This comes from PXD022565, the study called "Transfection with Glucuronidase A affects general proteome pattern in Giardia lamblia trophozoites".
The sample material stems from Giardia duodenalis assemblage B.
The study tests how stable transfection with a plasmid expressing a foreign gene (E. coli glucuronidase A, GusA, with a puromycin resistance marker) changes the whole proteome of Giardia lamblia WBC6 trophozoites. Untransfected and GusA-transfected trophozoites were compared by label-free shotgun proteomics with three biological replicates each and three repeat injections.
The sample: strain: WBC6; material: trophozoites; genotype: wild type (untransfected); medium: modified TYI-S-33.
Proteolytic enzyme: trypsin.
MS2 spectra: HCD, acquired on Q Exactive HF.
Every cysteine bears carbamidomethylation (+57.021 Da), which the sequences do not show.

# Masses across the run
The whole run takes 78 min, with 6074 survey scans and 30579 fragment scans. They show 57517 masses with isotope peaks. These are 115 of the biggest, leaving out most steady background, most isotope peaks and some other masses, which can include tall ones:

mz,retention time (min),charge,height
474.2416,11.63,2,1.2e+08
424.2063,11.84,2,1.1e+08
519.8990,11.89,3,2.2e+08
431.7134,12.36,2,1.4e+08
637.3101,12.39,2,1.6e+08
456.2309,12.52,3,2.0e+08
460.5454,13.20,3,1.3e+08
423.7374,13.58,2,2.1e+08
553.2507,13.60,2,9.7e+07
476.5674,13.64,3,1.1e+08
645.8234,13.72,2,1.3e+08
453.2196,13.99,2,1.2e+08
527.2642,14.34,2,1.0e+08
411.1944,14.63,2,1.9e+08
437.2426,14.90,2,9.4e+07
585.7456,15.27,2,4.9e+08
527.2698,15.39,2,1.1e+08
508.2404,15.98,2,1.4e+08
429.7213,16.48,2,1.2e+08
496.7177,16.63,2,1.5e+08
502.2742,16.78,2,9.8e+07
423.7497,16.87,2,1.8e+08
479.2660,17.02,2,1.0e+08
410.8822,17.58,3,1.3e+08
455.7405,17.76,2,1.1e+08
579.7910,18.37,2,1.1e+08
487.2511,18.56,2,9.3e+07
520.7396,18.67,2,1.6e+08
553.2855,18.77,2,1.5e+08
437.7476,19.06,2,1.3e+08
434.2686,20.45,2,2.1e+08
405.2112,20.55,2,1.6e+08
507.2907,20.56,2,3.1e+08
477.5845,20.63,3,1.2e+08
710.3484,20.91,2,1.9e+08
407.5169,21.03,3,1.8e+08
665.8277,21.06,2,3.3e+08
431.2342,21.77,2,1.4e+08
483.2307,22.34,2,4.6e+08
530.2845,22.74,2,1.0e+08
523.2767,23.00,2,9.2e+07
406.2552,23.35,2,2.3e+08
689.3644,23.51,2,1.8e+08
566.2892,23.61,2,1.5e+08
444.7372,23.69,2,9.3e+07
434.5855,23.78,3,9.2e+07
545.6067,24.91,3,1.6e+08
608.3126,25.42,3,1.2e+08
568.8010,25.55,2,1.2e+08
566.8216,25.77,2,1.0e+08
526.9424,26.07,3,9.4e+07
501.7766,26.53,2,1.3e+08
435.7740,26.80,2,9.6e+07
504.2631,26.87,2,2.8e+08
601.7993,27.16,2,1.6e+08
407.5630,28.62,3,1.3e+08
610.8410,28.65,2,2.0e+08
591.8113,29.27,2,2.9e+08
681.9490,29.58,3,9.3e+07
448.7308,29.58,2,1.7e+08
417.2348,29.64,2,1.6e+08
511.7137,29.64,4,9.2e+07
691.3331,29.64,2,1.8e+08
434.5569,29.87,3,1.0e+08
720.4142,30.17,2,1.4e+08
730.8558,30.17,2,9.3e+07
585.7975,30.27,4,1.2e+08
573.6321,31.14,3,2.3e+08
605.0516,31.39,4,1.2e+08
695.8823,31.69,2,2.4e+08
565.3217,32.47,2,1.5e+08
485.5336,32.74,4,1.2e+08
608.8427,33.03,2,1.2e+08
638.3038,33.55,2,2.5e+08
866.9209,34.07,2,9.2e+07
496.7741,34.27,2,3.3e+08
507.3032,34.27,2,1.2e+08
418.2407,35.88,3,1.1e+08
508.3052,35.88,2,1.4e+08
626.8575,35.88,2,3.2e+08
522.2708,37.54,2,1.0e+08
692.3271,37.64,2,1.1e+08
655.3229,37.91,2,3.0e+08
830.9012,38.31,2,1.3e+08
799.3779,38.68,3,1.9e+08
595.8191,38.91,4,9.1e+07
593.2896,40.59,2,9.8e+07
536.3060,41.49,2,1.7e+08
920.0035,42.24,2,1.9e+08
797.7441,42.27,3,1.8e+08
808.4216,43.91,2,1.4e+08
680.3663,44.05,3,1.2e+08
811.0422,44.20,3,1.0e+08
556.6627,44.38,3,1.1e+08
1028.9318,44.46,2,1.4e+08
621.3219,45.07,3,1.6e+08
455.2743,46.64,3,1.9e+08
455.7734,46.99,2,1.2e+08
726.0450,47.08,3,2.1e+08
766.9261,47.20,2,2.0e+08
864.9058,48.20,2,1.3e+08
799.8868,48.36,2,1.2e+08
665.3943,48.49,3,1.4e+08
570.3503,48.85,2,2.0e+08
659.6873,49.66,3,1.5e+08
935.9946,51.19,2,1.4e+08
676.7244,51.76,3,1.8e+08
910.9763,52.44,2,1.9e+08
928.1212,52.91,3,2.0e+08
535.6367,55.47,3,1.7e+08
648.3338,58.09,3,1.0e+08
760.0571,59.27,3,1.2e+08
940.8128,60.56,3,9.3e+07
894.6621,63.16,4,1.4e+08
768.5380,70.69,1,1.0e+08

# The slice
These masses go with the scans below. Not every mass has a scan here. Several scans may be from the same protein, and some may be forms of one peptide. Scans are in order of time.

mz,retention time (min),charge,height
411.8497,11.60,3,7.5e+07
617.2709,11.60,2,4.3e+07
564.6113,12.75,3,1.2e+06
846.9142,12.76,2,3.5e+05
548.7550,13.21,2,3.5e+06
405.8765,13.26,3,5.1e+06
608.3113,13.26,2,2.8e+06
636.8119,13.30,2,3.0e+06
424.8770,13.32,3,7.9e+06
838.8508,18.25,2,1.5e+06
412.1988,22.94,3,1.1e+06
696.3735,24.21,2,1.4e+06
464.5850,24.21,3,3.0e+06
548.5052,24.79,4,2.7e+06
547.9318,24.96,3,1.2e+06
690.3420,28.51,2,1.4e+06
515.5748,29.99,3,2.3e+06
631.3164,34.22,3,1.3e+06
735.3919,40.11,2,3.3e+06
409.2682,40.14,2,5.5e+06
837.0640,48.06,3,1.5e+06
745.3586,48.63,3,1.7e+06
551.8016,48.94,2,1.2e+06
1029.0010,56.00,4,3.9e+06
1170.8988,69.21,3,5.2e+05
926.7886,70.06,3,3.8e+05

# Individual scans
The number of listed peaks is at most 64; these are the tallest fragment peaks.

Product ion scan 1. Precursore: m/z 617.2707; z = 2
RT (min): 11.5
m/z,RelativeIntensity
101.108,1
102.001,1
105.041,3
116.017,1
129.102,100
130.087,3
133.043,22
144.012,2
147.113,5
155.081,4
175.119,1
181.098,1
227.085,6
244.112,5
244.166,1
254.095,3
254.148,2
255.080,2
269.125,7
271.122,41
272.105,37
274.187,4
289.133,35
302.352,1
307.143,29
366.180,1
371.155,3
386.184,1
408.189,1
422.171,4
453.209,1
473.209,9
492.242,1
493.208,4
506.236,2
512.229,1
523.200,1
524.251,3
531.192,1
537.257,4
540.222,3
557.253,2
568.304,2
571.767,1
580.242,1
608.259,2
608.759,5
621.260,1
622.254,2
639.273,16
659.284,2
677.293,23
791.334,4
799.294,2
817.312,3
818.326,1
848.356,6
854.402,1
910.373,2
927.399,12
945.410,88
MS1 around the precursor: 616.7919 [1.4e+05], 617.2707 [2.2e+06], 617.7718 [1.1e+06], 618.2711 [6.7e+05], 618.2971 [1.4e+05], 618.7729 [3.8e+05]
Shortlist:
#1 CKPGNPSADCK: secure
Fragment matches: 101.108 is immonium K, 129.102 is y1-H2O, 130.087 is y1-NH3, 133.043 is a1, 147.113 is y1, 155.081 is internal-PG, 269.125 is internal-PGN, 271.122 is b2-H2O, 272.105 is b2-NH3, 289.133 is b2, 307.143 is y2, 366.180 is internal-PGNP, 371.155 is internal-PSAD, 386.184 is b3, 422.171 is y3, 453.209 is internal-PGNPS, 473.209 is y9(2+), 493.208 is y4, 537.257 is y10(2+), 540.222 is b5-NH3, 557.253 is b5, 580.242 is y5, 608.759 is precursor-NH3(2+), 659.284 is y6-H2O, 677.293 is y6, 791.334 is y7, 848.356 is y8, 910.373 is b9-NH3, 927.399 is b9, 945.410 is y9

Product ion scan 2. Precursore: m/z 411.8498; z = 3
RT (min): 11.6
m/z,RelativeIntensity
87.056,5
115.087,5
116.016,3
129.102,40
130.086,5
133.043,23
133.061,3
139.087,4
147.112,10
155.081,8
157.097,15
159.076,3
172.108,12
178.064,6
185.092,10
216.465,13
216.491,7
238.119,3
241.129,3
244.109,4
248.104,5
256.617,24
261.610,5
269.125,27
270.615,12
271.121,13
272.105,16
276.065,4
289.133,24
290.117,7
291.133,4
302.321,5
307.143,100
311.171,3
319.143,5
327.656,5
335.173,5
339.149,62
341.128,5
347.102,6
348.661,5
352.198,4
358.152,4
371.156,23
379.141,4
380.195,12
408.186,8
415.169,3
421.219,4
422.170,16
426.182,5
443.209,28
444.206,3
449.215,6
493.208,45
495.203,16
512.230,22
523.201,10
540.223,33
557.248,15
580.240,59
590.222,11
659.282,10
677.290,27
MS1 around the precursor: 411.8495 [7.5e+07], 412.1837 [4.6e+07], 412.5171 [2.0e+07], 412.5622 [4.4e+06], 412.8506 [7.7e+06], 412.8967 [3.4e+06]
The same neutral mass as scan 1, at another charge and at about the same time. Recurring here: scan 1's b2, b5, y1, y2, y3, y4, y5 and y6.
Shortlist:
#1 CKPGNPSADCK: secure
Fragment matches: 87.056 is immonium N, 129.102 is y1-H2O, 130.086 is y1-NH3, 133.043 is a1, 147.112 is y1, 155.081 is internal-PG, 157.097 is internal-PS-CO, 159.076 is internal-SA, 185.092 is internal-PS, 269.125 is internal-PGN, 270.615 is b5-NH3(2+), 271.121 is b2-H2O, 272.105 is b2-NH3, 276.065 is internal-DC, 289.133 is b2, 290.117 is y2-NH3, 307.143 is y2, 319.143 is b6-NH3(2+), 327.656 is b6(2+), 339.149 is y6(2+), 347.102 is internal-ADC, 371.156 is internal-PSAD, 422.170 is y3, 426.182 is b4-NH3, 443.209 is b4, 493.208 is y4, 540.223 is b5-NH3, 557.248 is b5, 580.240 is y5, 659.282 is y6-H2O, 677.290 is y6

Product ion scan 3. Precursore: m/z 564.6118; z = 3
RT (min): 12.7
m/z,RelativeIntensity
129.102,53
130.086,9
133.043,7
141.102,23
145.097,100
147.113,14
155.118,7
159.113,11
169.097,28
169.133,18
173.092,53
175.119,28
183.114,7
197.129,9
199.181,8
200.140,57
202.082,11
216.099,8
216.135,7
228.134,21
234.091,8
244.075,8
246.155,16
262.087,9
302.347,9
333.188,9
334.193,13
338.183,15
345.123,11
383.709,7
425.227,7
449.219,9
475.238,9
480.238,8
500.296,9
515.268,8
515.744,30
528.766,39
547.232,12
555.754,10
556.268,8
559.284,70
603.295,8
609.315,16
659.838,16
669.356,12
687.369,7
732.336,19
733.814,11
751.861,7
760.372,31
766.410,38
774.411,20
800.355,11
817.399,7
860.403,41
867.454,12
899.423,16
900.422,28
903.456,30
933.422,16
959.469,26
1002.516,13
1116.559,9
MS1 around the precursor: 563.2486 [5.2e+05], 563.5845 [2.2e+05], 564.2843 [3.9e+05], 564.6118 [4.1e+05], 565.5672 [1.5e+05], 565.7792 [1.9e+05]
Shortlist:
#1 TASNTTNVESKPSEAR: secure
Fragment matches: 145.097 is a2, 173.092 is b2, 175.119 is y1, 246.155 is y2, 559.284 is y5, 609.315 is y11(2+), 659.838 is y12(2+), 669.356 is y6-H2O, 687.369 is y6, 751.861 is y14-NH3(2+), 760.372 is y14(2+), 774.411 is y7, 900.422 is b9-H2O, 903.456 is y8, 1002.516 is y9, 1116.559 is y10

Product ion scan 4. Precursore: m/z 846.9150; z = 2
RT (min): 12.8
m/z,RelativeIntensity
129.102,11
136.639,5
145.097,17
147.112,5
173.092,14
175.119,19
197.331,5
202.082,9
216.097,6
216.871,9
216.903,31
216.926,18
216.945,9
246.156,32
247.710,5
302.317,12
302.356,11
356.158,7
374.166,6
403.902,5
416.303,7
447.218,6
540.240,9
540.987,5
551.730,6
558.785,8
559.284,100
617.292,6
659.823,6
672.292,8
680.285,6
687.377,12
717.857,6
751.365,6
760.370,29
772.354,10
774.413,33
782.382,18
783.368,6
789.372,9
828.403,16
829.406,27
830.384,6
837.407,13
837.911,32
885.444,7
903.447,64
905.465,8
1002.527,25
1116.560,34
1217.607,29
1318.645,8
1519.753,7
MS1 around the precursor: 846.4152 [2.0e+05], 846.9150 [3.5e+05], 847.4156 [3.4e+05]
Shortlist:
#1 TASNTTNVESKPSEAR selected as M+1: secure
Fragment matches: 145.097 is a2, 173.092 is b2, 175.119 is y1, 202.082 is internal-SN, 216.097 is internal-NT, 246.156 is y2, 356.158 is b4-H2O, 374.166 is b4, 558.785 is y10(2+), 559.284 is y5, 659.823 is y12(2+), 672.292 is b7-H2O, 687.377 is y6, 751.365 is y14-H2O(2+), 760.370 is y14(2+), 772.354 is b8-NH3, 774.413 is y7, 789.372 is b8, 837.407 is precursor-H2O(2+), 837.911 is precursor-H2O(2+) 13C, 885.444 is y8-H2O, 903.447 is y8, 1002.527 is y9, 1116.560 is y10, 1217.607 is y11, 1318.645 is y12

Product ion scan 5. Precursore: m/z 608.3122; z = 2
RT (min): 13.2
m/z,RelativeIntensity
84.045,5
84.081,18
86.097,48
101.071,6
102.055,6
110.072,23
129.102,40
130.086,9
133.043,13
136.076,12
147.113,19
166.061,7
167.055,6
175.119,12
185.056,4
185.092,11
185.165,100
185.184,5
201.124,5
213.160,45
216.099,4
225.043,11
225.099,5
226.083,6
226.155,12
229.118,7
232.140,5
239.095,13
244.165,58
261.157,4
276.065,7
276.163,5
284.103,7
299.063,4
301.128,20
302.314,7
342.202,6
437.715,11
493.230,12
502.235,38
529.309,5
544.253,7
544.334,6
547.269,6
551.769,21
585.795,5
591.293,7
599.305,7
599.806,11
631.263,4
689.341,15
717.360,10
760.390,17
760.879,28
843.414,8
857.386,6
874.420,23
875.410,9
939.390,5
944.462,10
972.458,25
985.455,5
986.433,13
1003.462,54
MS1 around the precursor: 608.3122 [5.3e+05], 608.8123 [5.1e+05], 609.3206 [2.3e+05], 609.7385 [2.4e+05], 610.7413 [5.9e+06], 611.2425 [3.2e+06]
Shortlist:
#1 LVENACREPK: secure
Fragment matches: 84.045 is immonium E-H2O, 84.081 is immonium K-NH3, 86.097 is immonium L/I, 102.055 is immonium E, 129.102 is y1-H2O, 130.086 is y1-NH3, 133.043 is immonium C(cam), 147.113 is y1, 185.165 is a2, 201.124 is internal-VE-CO, 213.160 is b2, 226.155 is y2-H2O, 229.118 is internal-VE, 244.165 is y2, 342.202 is b3, 437.715 is y7(2+), 493.230 is y8-H2O(2+), 502.235 is y8(2+), 529.309 is y4, 551.769 is y9(2+), 599.305 is precursor-H2O(2+), 689.341 is y5, 843.414 is b7, 857.386 is y7-NH3, 874.420 is y7, 944.462 is a8, 972.458 is b8, 985.455 is y8-H2O, 986.433 is y8-NH3, 1003.462 is y8

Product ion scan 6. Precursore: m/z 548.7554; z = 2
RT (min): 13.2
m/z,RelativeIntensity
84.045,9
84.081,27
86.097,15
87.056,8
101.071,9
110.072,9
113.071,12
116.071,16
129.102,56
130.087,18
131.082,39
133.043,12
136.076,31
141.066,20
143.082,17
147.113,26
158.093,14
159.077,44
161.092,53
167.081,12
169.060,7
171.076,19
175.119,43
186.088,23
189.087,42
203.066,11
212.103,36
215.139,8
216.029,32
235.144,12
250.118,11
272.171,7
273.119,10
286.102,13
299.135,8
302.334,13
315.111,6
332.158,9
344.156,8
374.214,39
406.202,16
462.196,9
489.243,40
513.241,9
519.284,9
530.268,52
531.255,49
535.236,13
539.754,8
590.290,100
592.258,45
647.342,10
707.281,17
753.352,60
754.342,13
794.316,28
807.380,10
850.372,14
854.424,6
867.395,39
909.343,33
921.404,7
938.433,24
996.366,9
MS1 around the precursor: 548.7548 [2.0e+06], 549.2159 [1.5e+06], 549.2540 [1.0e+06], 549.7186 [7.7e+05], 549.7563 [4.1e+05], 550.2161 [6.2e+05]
Shortlist:
#1 ASANYTDAQR: secure
Fragment matches: 84.045 is immonium Q-NH3, 87.056 is immonium N, 101.071 is immonium Q, 131.082 is a2, 136.076 is immonium Y, 141.066 is b2-H2O, 158.093 is y1-NH3, 159.077 is b2, 175.119 is y1, 186.088 is internal-AN, 212.103 is b3-H2O, 273.119 is internal-SAN, 344.156 is b4, 374.214 is y3, 489.243 is y4, 513.241 is y9(2+), 539.754 is precursor-H2O(2+), 590.290 is y5, 753.352 is y6, 850.372 is y7-NH3, 867.395 is y7, 921.404 is y8-NH3, 938.433 is y8

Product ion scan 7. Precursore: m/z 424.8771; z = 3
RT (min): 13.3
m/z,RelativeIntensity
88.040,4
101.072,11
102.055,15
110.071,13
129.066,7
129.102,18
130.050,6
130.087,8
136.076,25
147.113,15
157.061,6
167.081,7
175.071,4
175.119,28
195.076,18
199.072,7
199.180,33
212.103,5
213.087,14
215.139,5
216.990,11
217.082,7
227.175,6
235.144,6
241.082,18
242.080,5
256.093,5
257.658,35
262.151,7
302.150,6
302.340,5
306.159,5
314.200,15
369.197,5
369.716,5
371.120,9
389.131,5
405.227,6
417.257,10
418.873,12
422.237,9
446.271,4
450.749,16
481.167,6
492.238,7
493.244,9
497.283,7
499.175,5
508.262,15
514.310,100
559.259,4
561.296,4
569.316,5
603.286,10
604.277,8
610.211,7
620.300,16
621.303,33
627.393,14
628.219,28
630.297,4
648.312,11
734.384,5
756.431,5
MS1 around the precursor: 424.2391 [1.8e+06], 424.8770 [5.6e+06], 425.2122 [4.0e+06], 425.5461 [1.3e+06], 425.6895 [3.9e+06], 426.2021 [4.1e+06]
Shortlist:
#1 QEDGSELPNKR: secure
Source protein: asparagine--tRNA ligase (QR46_4228, A0A132NP42)
Fragment matches: 88.040 is immonium D, 101.072 is a1, 102.055 is immonium E, 175.119 is y1, 199.072 is internal-SE-H2O, 212.103 is internal-PN, 217.082 is internal-SE, 241.082 is b2-NH3, 257.658 is y4(2+), 314.200 is y5(2+), 369.716 is y6-H2O(2+), 389.131 is internal-EDGS, 417.257 is y3, 418.873 is precursor-H2O(3+), 422.237 is y7(2+), 450.749 is y8(2+), 497.283 is y4-NH3, 499.175 is b5-H2O, 508.262 is y9(2+), 514.310 is y4, 627.393 is y5, 628.219 is b6-H2O, 756.431 is y6

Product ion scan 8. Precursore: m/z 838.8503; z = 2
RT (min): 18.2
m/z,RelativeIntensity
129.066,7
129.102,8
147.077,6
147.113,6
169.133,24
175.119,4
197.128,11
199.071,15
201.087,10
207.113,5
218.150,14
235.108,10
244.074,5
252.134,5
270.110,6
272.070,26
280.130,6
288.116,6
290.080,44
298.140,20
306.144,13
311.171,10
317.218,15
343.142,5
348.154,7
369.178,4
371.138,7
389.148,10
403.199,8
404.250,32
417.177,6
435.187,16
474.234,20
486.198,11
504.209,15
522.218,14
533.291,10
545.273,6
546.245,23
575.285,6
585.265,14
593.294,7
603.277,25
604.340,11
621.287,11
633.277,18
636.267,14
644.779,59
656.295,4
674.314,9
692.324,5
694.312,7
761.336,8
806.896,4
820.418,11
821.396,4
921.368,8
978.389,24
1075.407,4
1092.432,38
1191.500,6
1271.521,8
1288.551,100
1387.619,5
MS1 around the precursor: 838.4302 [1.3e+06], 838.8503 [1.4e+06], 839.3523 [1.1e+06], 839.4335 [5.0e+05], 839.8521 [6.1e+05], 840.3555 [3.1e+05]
Shortlist:
#1 ECVPVNGCQSPNCR: secure
Fragment matches: 169.133 is internal-VP-CO, 175.119 is y1, 197.128 is internal-VP, 272.070 is b2-H2O, 290.080 is b2, 311.171 is internal-PVN, 371.138 is b3-H2O, 389.148 is b3, 486.198 is b4, 546.245 is y4, 585.265 is b5, 633.277 is y5, 636.267 is y11-NH3(2+), 644.779 is y11(2+), 694.312 is y12(2+), 761.336 is y6, 921.368 is y7, 978.389 is y8, 1075.407 is y9-NH3, 1092.432 is y9, 1191.500 is y10, 1271.521 is y11-NH3, 1288.551 is y11, 1387.619 is y12

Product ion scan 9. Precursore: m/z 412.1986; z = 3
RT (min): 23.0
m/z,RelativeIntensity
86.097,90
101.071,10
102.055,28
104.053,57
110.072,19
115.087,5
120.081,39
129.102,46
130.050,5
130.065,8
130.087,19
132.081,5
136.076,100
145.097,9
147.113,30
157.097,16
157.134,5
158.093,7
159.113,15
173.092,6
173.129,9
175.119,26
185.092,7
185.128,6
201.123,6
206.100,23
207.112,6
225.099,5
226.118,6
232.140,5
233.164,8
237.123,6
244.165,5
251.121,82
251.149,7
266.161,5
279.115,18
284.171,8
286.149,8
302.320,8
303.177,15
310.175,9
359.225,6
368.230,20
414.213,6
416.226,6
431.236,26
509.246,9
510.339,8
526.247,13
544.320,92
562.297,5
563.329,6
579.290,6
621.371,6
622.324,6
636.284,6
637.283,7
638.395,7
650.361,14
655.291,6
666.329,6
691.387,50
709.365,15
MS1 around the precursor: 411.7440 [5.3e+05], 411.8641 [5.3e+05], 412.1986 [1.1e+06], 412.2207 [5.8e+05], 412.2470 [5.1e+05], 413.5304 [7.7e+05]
Shortlist:
#1 KWTYEDTYK selected as M+1: probable
Source protein: asparagine--tRNA ligase (QR46_4228, A0A132NP42)
Fragment matches: 102.055 is immonium E, 129.102 is y1-H2O, 130.087 is y1-NH3, 136.076 is immonium Y, 147.113 is y1, 158.093 is b2(2+), 310.175 is y2, 416.226 is b3, 526.247 is y4, 579.290 is b4, 637.283 is y5-H2O, 655.291 is y5

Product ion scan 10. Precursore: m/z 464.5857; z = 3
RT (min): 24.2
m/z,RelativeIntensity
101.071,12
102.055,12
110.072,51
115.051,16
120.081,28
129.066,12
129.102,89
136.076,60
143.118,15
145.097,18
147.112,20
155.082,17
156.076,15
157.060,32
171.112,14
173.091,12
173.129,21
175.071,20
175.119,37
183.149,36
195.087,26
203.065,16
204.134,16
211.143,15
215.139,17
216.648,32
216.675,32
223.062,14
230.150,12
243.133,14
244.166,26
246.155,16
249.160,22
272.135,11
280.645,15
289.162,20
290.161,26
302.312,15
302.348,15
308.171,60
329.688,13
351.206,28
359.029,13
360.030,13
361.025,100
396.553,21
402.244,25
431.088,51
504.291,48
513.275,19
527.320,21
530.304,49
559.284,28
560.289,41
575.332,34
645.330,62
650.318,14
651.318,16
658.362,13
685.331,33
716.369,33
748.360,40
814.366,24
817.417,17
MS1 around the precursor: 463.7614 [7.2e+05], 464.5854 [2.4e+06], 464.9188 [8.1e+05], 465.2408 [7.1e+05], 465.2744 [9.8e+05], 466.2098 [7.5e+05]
Shortlist:
#1 HGLPVATADQINR: secure
Source protein: Protein 21.1 (QR46_1001, A0A132NY03)
Fragment matches: 101.071 is immonium Q, 110.072 is immonium H, 175.119 is y1, 195.087 is b2, 272.135 is y2-NH3, 289.162 is y2, 290.161 is b3-H2O, 308.171 is b3, 329.688 is b7-H2O(2+), 402.244 is y3, 504.291 is b5, 513.275 is y4-NH3, 530.304 is y4, 575.332 is b6, 645.330 is y5, 658.362 is b7-H2O, 716.369 is y6, 817.417 is y7

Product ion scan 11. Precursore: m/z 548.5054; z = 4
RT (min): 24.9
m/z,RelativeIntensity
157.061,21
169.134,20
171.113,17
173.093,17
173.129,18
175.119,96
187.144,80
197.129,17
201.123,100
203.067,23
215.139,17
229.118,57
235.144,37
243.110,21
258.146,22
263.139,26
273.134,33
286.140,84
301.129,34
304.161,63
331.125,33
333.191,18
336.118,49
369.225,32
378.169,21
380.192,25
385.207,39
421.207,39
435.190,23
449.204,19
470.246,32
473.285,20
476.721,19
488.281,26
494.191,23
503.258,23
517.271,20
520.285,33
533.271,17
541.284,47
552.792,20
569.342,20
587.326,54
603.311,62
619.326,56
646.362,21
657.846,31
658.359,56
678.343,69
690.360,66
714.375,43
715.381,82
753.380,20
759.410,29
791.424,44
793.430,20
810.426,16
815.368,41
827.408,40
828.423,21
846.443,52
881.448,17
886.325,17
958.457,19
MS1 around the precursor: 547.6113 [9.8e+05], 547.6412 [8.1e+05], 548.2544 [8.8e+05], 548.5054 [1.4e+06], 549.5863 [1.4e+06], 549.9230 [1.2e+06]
Shortlist:
#1 SDQYYNDVTANQLHAHSAR selected as M+1: secure
Source protein: Protein 21.1 (QR46_1001, A0A132NY03)
Fragment matches: 175.119 is y1, 203.067 is b2, 331.125 is b3, 333.191 is y3, 470.246 is y4, 494.191 is b4, 517.271 is y9(2+), 541.284 is y5, 552.792 is y10(2+), 603.311 is y11(2+), 678.343 is y6, 791.424 is y7, 886.325 is b7

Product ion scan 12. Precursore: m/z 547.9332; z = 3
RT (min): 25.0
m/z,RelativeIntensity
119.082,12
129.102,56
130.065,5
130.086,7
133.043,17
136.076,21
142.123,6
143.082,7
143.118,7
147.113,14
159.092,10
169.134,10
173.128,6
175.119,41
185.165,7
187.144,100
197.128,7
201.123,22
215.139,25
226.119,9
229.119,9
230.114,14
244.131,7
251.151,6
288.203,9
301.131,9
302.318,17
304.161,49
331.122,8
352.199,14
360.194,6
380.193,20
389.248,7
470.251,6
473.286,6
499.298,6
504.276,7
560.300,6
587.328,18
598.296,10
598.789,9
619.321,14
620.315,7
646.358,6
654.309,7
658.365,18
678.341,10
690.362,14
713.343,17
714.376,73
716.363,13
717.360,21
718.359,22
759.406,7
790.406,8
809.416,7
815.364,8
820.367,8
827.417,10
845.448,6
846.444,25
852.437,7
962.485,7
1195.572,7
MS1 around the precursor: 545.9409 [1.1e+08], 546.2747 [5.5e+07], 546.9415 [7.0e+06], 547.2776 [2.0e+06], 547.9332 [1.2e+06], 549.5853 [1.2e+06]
Shortlist:
#1 HYQGSIEHAMAIER: favoured
#2 HYQGSLEHAMAIER: outside chance
The sequence fits with Ile and with Leu.
Source protein: Protein 21.1 (QR46_1001, A0A132NY03)
Fragment matches for the first candidate: 136.076 is immonium Y, 175.119 is y1, 301.131 is b2, 304.161 is y2, 380.193 is internal-IEH, 598.296 is y11-H2O(2+), 598.789 is y11-NH3(2+), 619.321 is y5, 690.362 is y6, 815.364 is b7, 827.417 is y7

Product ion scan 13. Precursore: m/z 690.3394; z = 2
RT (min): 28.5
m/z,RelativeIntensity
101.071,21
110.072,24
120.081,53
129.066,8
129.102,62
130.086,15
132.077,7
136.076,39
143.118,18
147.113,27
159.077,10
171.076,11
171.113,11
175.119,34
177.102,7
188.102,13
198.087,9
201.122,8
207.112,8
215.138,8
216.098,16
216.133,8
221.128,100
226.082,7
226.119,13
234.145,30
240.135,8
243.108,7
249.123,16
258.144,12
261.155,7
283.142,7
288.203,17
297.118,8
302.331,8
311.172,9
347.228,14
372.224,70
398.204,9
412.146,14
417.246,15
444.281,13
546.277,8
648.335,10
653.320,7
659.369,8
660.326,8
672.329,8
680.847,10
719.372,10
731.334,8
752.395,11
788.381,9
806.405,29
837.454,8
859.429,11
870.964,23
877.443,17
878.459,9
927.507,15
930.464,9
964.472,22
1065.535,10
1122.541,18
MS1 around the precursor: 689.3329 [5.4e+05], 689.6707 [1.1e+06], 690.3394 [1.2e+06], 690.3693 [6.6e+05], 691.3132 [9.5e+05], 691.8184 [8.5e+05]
Shortlist:
#1 SGLGTSASAFEPGAK: probable
Fragment matches: 120.081 is immonium F, 129.102 is y1-H2O, 130.086 is y1-NH3, 147.113 is y1, 201.122 is y2-NH3, 226.119 is internal-PGA, 240.135 is b3-H2O, 258.144 is b3, 372.224 is y4, 398.204 is b5-H2O, 648.335 is y6, 719.372 is y7, 806.405 is y8, 859.429 is y9-H2O, 877.443 is y9, 964.472 is y10, 1122.541 is y12

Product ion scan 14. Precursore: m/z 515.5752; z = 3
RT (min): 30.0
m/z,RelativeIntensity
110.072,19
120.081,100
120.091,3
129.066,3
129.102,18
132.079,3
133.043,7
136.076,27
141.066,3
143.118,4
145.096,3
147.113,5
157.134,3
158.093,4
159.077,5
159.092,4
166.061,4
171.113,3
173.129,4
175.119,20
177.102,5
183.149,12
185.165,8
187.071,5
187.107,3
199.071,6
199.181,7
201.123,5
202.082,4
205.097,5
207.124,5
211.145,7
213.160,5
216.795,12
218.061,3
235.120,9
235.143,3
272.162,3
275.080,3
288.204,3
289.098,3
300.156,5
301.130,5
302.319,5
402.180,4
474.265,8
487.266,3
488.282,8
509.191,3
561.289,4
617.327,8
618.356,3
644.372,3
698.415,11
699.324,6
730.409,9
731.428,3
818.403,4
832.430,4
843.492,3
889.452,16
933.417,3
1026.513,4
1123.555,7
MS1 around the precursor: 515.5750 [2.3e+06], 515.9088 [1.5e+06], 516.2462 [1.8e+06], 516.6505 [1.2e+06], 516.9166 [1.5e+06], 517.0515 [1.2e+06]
Shortlist:
#1 FGGCPHGGMGLGLER: secure
Source protein: asparagine--tRNA ligase (QR46_4228, A0A132NP42)
Fragment matches: 110.072 is immonium H, 120.081 is immonium F, 133.043 is immonium C(cam), 143.118 is internal-GL-CO, 158.093 is y1-NH3, 171.113 is internal-GL, 175.119 is y1, 177.102 is a2, 205.097 is b2, 207.124 is internal-PH-CO, 218.061 is internal-GC, 235.120 is internal-PH, 275.080 is internal-GGC, 300.156 is internal-GLE, 474.265 is y4, 644.372 is y6, 699.324 is y14(2+), 832.430 is y8, 889.452 is y9, 1026.513 is y10, 1123.555 is y11

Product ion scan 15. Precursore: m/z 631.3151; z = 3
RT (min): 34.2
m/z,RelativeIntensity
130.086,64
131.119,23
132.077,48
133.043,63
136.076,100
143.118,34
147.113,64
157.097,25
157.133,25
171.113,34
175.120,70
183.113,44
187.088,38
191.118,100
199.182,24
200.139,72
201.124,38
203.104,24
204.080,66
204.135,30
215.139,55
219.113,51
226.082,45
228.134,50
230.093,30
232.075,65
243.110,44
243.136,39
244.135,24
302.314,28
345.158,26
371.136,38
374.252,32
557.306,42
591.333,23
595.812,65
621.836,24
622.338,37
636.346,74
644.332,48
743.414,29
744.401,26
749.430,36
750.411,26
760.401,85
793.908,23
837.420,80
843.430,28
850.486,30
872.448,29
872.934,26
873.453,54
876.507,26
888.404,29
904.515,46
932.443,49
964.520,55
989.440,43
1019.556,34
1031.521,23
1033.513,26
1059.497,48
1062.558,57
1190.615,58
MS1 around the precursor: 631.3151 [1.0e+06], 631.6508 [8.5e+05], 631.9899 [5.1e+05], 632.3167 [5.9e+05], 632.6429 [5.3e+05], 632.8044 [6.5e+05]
Shortlist:
#1 FASSVNSHGETALMLATR: probable
Source protein: Protein 21.1 (QR46_1001, A0A132NY03)
Fragment matches: 175.120 is y1, 191.118 is a2, 219.113 is b2, 591.333 is y5, 793.908 is y15(2+), 837.420 is y16(2+), 872.934 is y17(2+), 876.507 is y8, 1062.558 is y10
Further peaks fit a co-eluting peptide: NQCALNPENTIFDAKR (3+), giving 243.110 is b2, 374.252 is y3, 636.346 is y5, 749.430 is y6, 850.486 is y7, 964.520 is y8, 1190.615 is y10

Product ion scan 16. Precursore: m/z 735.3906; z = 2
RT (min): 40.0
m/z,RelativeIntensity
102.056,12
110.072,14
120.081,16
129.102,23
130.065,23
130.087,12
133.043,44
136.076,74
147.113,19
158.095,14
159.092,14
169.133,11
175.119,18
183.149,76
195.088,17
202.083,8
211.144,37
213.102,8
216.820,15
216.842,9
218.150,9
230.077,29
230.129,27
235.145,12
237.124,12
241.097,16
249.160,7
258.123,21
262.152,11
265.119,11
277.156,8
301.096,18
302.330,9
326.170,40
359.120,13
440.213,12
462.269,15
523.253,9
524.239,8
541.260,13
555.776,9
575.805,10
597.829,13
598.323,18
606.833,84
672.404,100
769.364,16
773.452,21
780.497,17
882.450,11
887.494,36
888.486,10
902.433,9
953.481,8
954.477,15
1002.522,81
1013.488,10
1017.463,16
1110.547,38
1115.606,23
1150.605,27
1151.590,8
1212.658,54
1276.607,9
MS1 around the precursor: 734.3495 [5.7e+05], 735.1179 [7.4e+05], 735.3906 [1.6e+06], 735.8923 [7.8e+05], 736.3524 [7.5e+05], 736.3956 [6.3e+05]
Shortlist:
#1 WAPLDNTPITVSR: secure
Fragment matches: 158.095 is y1-NH3, 159.092 is immonium W, 175.119 is y1, 230.129 is a2, 258.123 is b2, 262.152 is y2, 326.170 is internal-PLD, 440.213 is internal-PLDN, 462.269 is y4, 541.260 is internal-PLDNT, 597.829 is y11-H2O(2+), 598.323 is y11-NH3(2+), 606.833 is y11(2+), 672.404 is y6, 773.452 is y7, 887.494 is y8, 1002.522 is y9, 1115.606 is y10, 1212.658 is y11

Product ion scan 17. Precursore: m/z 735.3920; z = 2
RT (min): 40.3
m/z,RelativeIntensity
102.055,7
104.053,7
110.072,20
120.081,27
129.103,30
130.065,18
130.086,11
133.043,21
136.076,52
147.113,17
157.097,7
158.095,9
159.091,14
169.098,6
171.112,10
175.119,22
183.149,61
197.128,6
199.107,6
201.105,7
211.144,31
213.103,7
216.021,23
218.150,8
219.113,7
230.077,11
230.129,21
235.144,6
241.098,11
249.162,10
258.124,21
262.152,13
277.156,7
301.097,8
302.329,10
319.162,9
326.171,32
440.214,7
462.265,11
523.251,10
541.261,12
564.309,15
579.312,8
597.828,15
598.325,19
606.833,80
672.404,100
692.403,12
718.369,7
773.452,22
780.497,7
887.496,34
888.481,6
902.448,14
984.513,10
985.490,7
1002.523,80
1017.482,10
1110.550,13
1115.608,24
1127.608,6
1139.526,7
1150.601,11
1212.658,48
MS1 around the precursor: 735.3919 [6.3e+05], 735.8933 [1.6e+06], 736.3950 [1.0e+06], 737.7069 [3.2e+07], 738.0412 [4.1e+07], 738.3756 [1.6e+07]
Same precursor as scan 16 and at about the same time. Shared peaks include that scan's y4, y6, y7, y8, y9, y10, y11 and y11(2+).
Shortlist:
#1 WAPLDNTPITVSR: secure
Fragment matches: 159.091 is immonium W, 169.098 is internal-AP, 171.112 is internal-TP-CO, 175.119 is y1, 183.149 is internal-PL-CO, 199.107 is internal-TP, 211.144 is internal-PL, 230.077 is internal-DN, 230.129 is a2, 258.124 is b2, 262.152 is y2, 326.171 is internal-PLD, 440.214 is internal-PLDN, 462.265 is y4, 541.261 is internal-PLDNT, 597.828 is y11-H2O(2+), 598.325 is y11-NH3(2+), 606.833 is y11(2+), 672.404 is y6, 773.452 is y7, 887.496 is y8, 984.513 is y9-H2O, 985.490 is y9-NH3, 1002.523 is y9, 1115.608 is y10, 1212.658 is y11

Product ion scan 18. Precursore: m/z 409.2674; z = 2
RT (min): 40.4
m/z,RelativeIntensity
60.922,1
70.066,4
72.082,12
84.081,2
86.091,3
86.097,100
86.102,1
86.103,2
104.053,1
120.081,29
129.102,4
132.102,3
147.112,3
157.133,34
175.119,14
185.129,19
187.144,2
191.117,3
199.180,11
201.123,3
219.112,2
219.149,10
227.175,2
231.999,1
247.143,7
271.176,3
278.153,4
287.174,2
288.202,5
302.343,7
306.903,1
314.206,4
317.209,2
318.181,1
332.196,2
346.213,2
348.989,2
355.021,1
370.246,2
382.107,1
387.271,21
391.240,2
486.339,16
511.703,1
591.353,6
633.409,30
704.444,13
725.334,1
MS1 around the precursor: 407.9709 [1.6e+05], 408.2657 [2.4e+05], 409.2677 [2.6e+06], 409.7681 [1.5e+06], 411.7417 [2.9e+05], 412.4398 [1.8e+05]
Shortlist:
#1 LAFVVLR: secure
Source protein: asparagine--tRNA ligase (QR46_4228, A0A132NP42)
Fragment matches: 72.082 is immonium V, 86.097 is immonium L/I, 120.081 is immonium F, 157.133 is a2, 175.119 is y1, 185.129 is b2, 191.117 is internal-AF-CO, 219.112 is internal-AF, 219.149 is internal-FV-CO, 247.143 is internal-FV, 271.176 is y2-NH3, 288.202 is y2, 317.209 is y5(2+), 318.181 is internal-AFV, 332.196 is b3, 346.213 is internal-FVV, 370.246 is y3-NH3, 387.271 is y3, 486.339 is y4, 633.409 is y5, 704.444 is y6

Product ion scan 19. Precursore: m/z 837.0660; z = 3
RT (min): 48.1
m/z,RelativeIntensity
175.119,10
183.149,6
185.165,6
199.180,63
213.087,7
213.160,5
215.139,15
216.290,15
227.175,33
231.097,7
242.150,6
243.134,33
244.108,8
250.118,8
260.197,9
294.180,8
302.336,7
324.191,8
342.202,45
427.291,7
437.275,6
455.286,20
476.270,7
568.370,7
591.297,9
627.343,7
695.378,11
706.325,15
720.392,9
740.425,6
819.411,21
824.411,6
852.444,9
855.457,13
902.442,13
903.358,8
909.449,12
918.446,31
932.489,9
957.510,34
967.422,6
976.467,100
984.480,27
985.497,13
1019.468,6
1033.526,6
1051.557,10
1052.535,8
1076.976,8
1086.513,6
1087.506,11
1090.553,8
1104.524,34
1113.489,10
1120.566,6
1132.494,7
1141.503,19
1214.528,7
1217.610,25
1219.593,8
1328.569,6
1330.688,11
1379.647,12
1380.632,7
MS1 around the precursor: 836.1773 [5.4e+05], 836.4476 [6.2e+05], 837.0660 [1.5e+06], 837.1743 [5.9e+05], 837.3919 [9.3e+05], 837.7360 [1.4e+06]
Shortlist:
#1 GWTEVTPPTIVNTECEGGSSLFK: probable
Source protein: asparagine--tRNA ligase (QR46_4228, A0A132NP42)
Fragment matches: 244.108 is b2, 294.180 is y2, 695.378 is y7, 824.411 is y8, 909.449 is y17-H2O(2+), 918.446 is y17(2+), 967.422 is y9-NH3, 1113.489 is y10, 1214.528 is y11, 1328.569 is y12
Further peaks fit a co-eluting peptide: LLEDCFTHICESAILDDSEIK (3+), giving 227.175 is b2, 260.197 is y2, 476.270 is y4, 591.297 is y5, 706.325 is y6, 819.411 is y7, 932.489 is y8

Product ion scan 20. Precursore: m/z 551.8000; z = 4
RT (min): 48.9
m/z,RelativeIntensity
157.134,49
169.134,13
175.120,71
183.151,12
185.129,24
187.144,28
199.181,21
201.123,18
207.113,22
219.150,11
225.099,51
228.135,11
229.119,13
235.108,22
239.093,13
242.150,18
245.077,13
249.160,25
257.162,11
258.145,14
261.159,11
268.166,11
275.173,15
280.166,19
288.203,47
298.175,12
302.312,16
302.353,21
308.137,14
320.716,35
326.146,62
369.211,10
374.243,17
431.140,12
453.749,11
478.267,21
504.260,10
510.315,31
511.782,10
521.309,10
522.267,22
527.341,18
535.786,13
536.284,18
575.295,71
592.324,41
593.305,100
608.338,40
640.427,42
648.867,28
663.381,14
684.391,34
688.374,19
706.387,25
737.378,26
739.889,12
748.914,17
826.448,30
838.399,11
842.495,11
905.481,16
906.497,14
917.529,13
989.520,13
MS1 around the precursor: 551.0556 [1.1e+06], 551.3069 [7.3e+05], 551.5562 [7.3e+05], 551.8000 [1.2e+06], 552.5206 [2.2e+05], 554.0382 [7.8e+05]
Shortlist:
#1 SKDSVALAHLPLSFESFVQK selected as M+1: probable
Fragment matches: 257.162 is y2-H2O, 258.145 is y2-NH3, 261.159 is y4(2+), 275.173 is y2, 374.243 is y3, 511.782 is b10(2+), 521.309 is y4, 608.338 is y5, 737.378 is y6

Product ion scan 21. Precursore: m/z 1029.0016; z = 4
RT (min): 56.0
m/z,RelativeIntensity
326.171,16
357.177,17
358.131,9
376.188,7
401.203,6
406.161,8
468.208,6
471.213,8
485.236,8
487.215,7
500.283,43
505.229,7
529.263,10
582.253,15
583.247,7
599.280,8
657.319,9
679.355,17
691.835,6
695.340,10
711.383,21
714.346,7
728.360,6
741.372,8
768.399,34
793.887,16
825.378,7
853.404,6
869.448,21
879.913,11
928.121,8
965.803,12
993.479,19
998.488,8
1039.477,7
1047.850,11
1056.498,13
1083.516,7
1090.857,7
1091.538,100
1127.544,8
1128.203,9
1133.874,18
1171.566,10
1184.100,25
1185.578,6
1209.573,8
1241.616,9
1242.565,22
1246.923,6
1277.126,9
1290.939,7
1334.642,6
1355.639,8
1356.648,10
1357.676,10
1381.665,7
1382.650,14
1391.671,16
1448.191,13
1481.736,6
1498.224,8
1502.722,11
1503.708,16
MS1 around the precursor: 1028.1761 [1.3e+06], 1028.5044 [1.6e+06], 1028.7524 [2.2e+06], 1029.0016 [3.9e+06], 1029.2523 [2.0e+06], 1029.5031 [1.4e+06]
Shortlist:
#1 GAIDQNLEEFVINDADGKPVGAVGDNDAFVLYNFRGDR selected as M+2: probable
Fragment matches: 357.177 is b4, 376.188 is internal-EFV, 406.161 is internal-EEF, 468.208 is b5-NH3, 485.236 is b5, 505.229 is internal-EEFV, 582.253 is b6-NH3, 599.280 is b6, 679.355 is y11(2+), 695.340 is b7-NH3, 728.360 is y12-NH3(2+), 793.887 is y13(2+), 879.913 is y15(2+), 928.121 is y26(3+), 965.803 is y27(3+), 993.479 is y18(2+), 1047.850 is y29(3+), 1083.516 is b21-NH3(2+), 1090.857 is y30(3+), 1091.538 is y20(2+), 1127.544 is b22(2+), 1133.874 is y31(3+), 1171.566 is y32(3+), 1184.100 is y22(2+), 1209.573 is y33(3+), 1241.616 is y23(2+), 1277.126 is y24(2+), 1334.642 is y25(2+), 1382.650 is y26-H2O(2+), 1391.671 is y26(2+), 1448.191 is y27(2+)

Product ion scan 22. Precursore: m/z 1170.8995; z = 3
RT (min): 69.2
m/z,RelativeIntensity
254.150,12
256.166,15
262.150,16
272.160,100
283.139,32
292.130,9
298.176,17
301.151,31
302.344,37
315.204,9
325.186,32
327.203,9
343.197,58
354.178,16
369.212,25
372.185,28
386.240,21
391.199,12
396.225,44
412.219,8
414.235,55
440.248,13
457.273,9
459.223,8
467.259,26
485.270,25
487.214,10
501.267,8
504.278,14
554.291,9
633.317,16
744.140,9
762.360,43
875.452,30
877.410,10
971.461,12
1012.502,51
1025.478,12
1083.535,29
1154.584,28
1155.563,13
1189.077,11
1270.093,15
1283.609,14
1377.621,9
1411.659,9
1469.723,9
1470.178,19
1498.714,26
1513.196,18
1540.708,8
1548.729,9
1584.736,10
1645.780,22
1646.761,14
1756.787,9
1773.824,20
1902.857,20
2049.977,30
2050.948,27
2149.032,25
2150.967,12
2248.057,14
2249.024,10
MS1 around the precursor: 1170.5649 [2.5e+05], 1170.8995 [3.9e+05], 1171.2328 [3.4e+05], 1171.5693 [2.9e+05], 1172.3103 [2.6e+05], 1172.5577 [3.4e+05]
Shortlist:
#1 SALAAASGENVYQVVFEQFSQEAAHIEEEISR selected as M+1: secure
Fragment matches: 254.150 is b3-H2O, 256.166 is internal-ALA, 262.150 is y2, 272.160 is b3, 292.130 is internal-YQ, 301.151 is internal-AAAS, 315.204 is a4, 325.186 is b4-H2O, 327.203 is internal-QVV, 343.197 is b4, 386.240 is a5, 391.199 is internal-VYQ, 396.225 is b5-H2O, 414.235 is b5, 457.273 is a6, 467.259 is b6-H2O, 485.270 is b6, 504.278 is y4, 554.291 is b7-H2O, 633.317 is y5, 762.360 is y6, 875.452 is y7, 971.461 is b11, 1012.502 is y8, 1025.478 is y17(2+), 1083.535 is y9, 1154.584 is y10, 1270.093 is y21(2+), 1283.609 is y11, 1411.659 is y12, 1469.723 is y25(2+), 1498.714 is y13, 1513.196 is y26(2+), 1548.729 is y27(2+), 1645.780 is y14, 1756.787 is y15-NH3, 1773.824 is y15, 1902.857 is y16, 2049.977 is y17, 2149.032 is y18, 2248.057 is y19

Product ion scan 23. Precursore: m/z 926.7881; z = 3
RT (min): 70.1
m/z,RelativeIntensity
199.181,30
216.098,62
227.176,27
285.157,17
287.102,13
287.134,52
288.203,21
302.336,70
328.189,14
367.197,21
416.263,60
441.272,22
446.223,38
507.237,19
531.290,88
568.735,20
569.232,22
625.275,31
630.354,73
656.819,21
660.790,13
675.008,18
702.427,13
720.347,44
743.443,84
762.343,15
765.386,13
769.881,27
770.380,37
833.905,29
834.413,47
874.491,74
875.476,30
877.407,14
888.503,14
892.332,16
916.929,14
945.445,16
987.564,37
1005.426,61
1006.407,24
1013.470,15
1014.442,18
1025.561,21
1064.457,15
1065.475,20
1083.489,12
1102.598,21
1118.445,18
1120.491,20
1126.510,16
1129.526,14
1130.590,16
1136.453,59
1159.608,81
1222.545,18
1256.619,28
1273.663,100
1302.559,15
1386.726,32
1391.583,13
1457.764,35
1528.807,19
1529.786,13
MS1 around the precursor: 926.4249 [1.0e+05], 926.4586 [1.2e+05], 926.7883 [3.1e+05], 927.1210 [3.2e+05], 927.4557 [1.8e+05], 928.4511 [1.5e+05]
Shortlist:
#1 TNAMDETELMLAALNGDLMLVDQLR selected as M+1: secure
Source protein: Protein 21.1 (QR46_1001, A0A132NY03)
Fragment matches: 216.098 is b2, 285.157 is internal-LNG, 287.134 is b3, 288.203 is y2, 328.189 is internal-LVD, 416.263 is y3, 531.290 is y4, 630.354 is y5, 743.443 is y6, 874.491 is y7, 892.332 is b8, 987.564 is y8, 1005.426 is b9, 1102.598 is y9, 1118.445 is b10-H2O, 1136.453 is b10, 1159.608 is y10, 1256.619 is y11-NH3, 1273.663 is y11, 1302.559 is b12-H2O, 1386.726 is y12, 1457.764 is y13, 1528.807 is y14

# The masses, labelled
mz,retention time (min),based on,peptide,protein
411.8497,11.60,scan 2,CKPGNPSADCK,-
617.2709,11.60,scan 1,CKPGNPSADCK,-
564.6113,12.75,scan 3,TASNTTNVESKPSEAR,-
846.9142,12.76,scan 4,TASNTTNVESKPSEAR selected as M+1,-
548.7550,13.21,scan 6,ASANYTDAQR,-
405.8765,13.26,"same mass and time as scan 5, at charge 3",LVENACREPK,-
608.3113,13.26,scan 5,LVENACREPK,-
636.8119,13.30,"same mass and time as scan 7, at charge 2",QEDGSELPNKR,asparagine--tRNA ligase (A0A132NP42)
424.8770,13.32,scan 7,QEDGSELPNKR,asparagine--tRNA ligase (A0A132NP42)
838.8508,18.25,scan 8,ECVPVNGCQSPNCR,-
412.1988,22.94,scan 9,KWTYEDTYK selected as M+1,asparagine--tRNA ligase (A0A132NP42)
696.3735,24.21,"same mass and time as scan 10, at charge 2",HGLPVATADQINR,Protein 21.1 (A0A132NY03)
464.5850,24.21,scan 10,HGLPVATADQINR,Protein 21.1 (A0A132NY03)
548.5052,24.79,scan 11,SDQYYNDVTANQLHAHSAR selected as M+1,Protein 21.1 (A0A132NY03)
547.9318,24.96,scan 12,HYQGSIEHAMAIER (I or L uncertain),Protein 21.1 (A0A132NY03)
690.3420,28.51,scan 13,SGLGTSASAFEPGAK,-
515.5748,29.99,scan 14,FGGCPHGGMGLGLER,asparagine--tRNA ligase (A0A132NP42)
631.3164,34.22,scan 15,FASSVNSHGETALMLATR,Protein 21.1 (A0A132NY03)
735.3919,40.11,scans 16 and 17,WAPLDNTPITVSR,-
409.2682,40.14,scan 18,LAFVVLR,asparagine--tRNA ligase (A0A132NP42)
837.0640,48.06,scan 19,GWTEVTPPTIVNTECEGGSSLFK,asparagine--tRNA ligase (A0A132NP42)
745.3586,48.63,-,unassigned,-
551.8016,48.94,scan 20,SKDSVALAHLPLSFESFVQK selected as M+1,-
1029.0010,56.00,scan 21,GAIDQNLEEFVINDADGKPVGAVGDNDAFVLYNFRGDR selected as M+2,-
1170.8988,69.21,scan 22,SALAAASGENVYQVVFEQFSQEAAHIEEEISR selected as M+1,-
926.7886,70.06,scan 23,TNAMDETELMLAALNGDLMLVDQLR selected as M+1,Protein 21.1 (A0A132NY03)

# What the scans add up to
- Scans 7, 9, 14, 18 and 19: 5 peptides of asparagine--tRNA ligase (QR46_4228, A0A132NP42). These scans cover residues 42-52, 136-142, 253-275, 479-487 and 508-522 of its 548 residues.
- Scans 10, 11, 12, 15 and 23: 5 peptides of Protein 21.1 (QR46_1001, A0A132NY03). These scans cover residues 60-77, 183-195, 241-259, 345-358 and 585-609 of its 772 residues.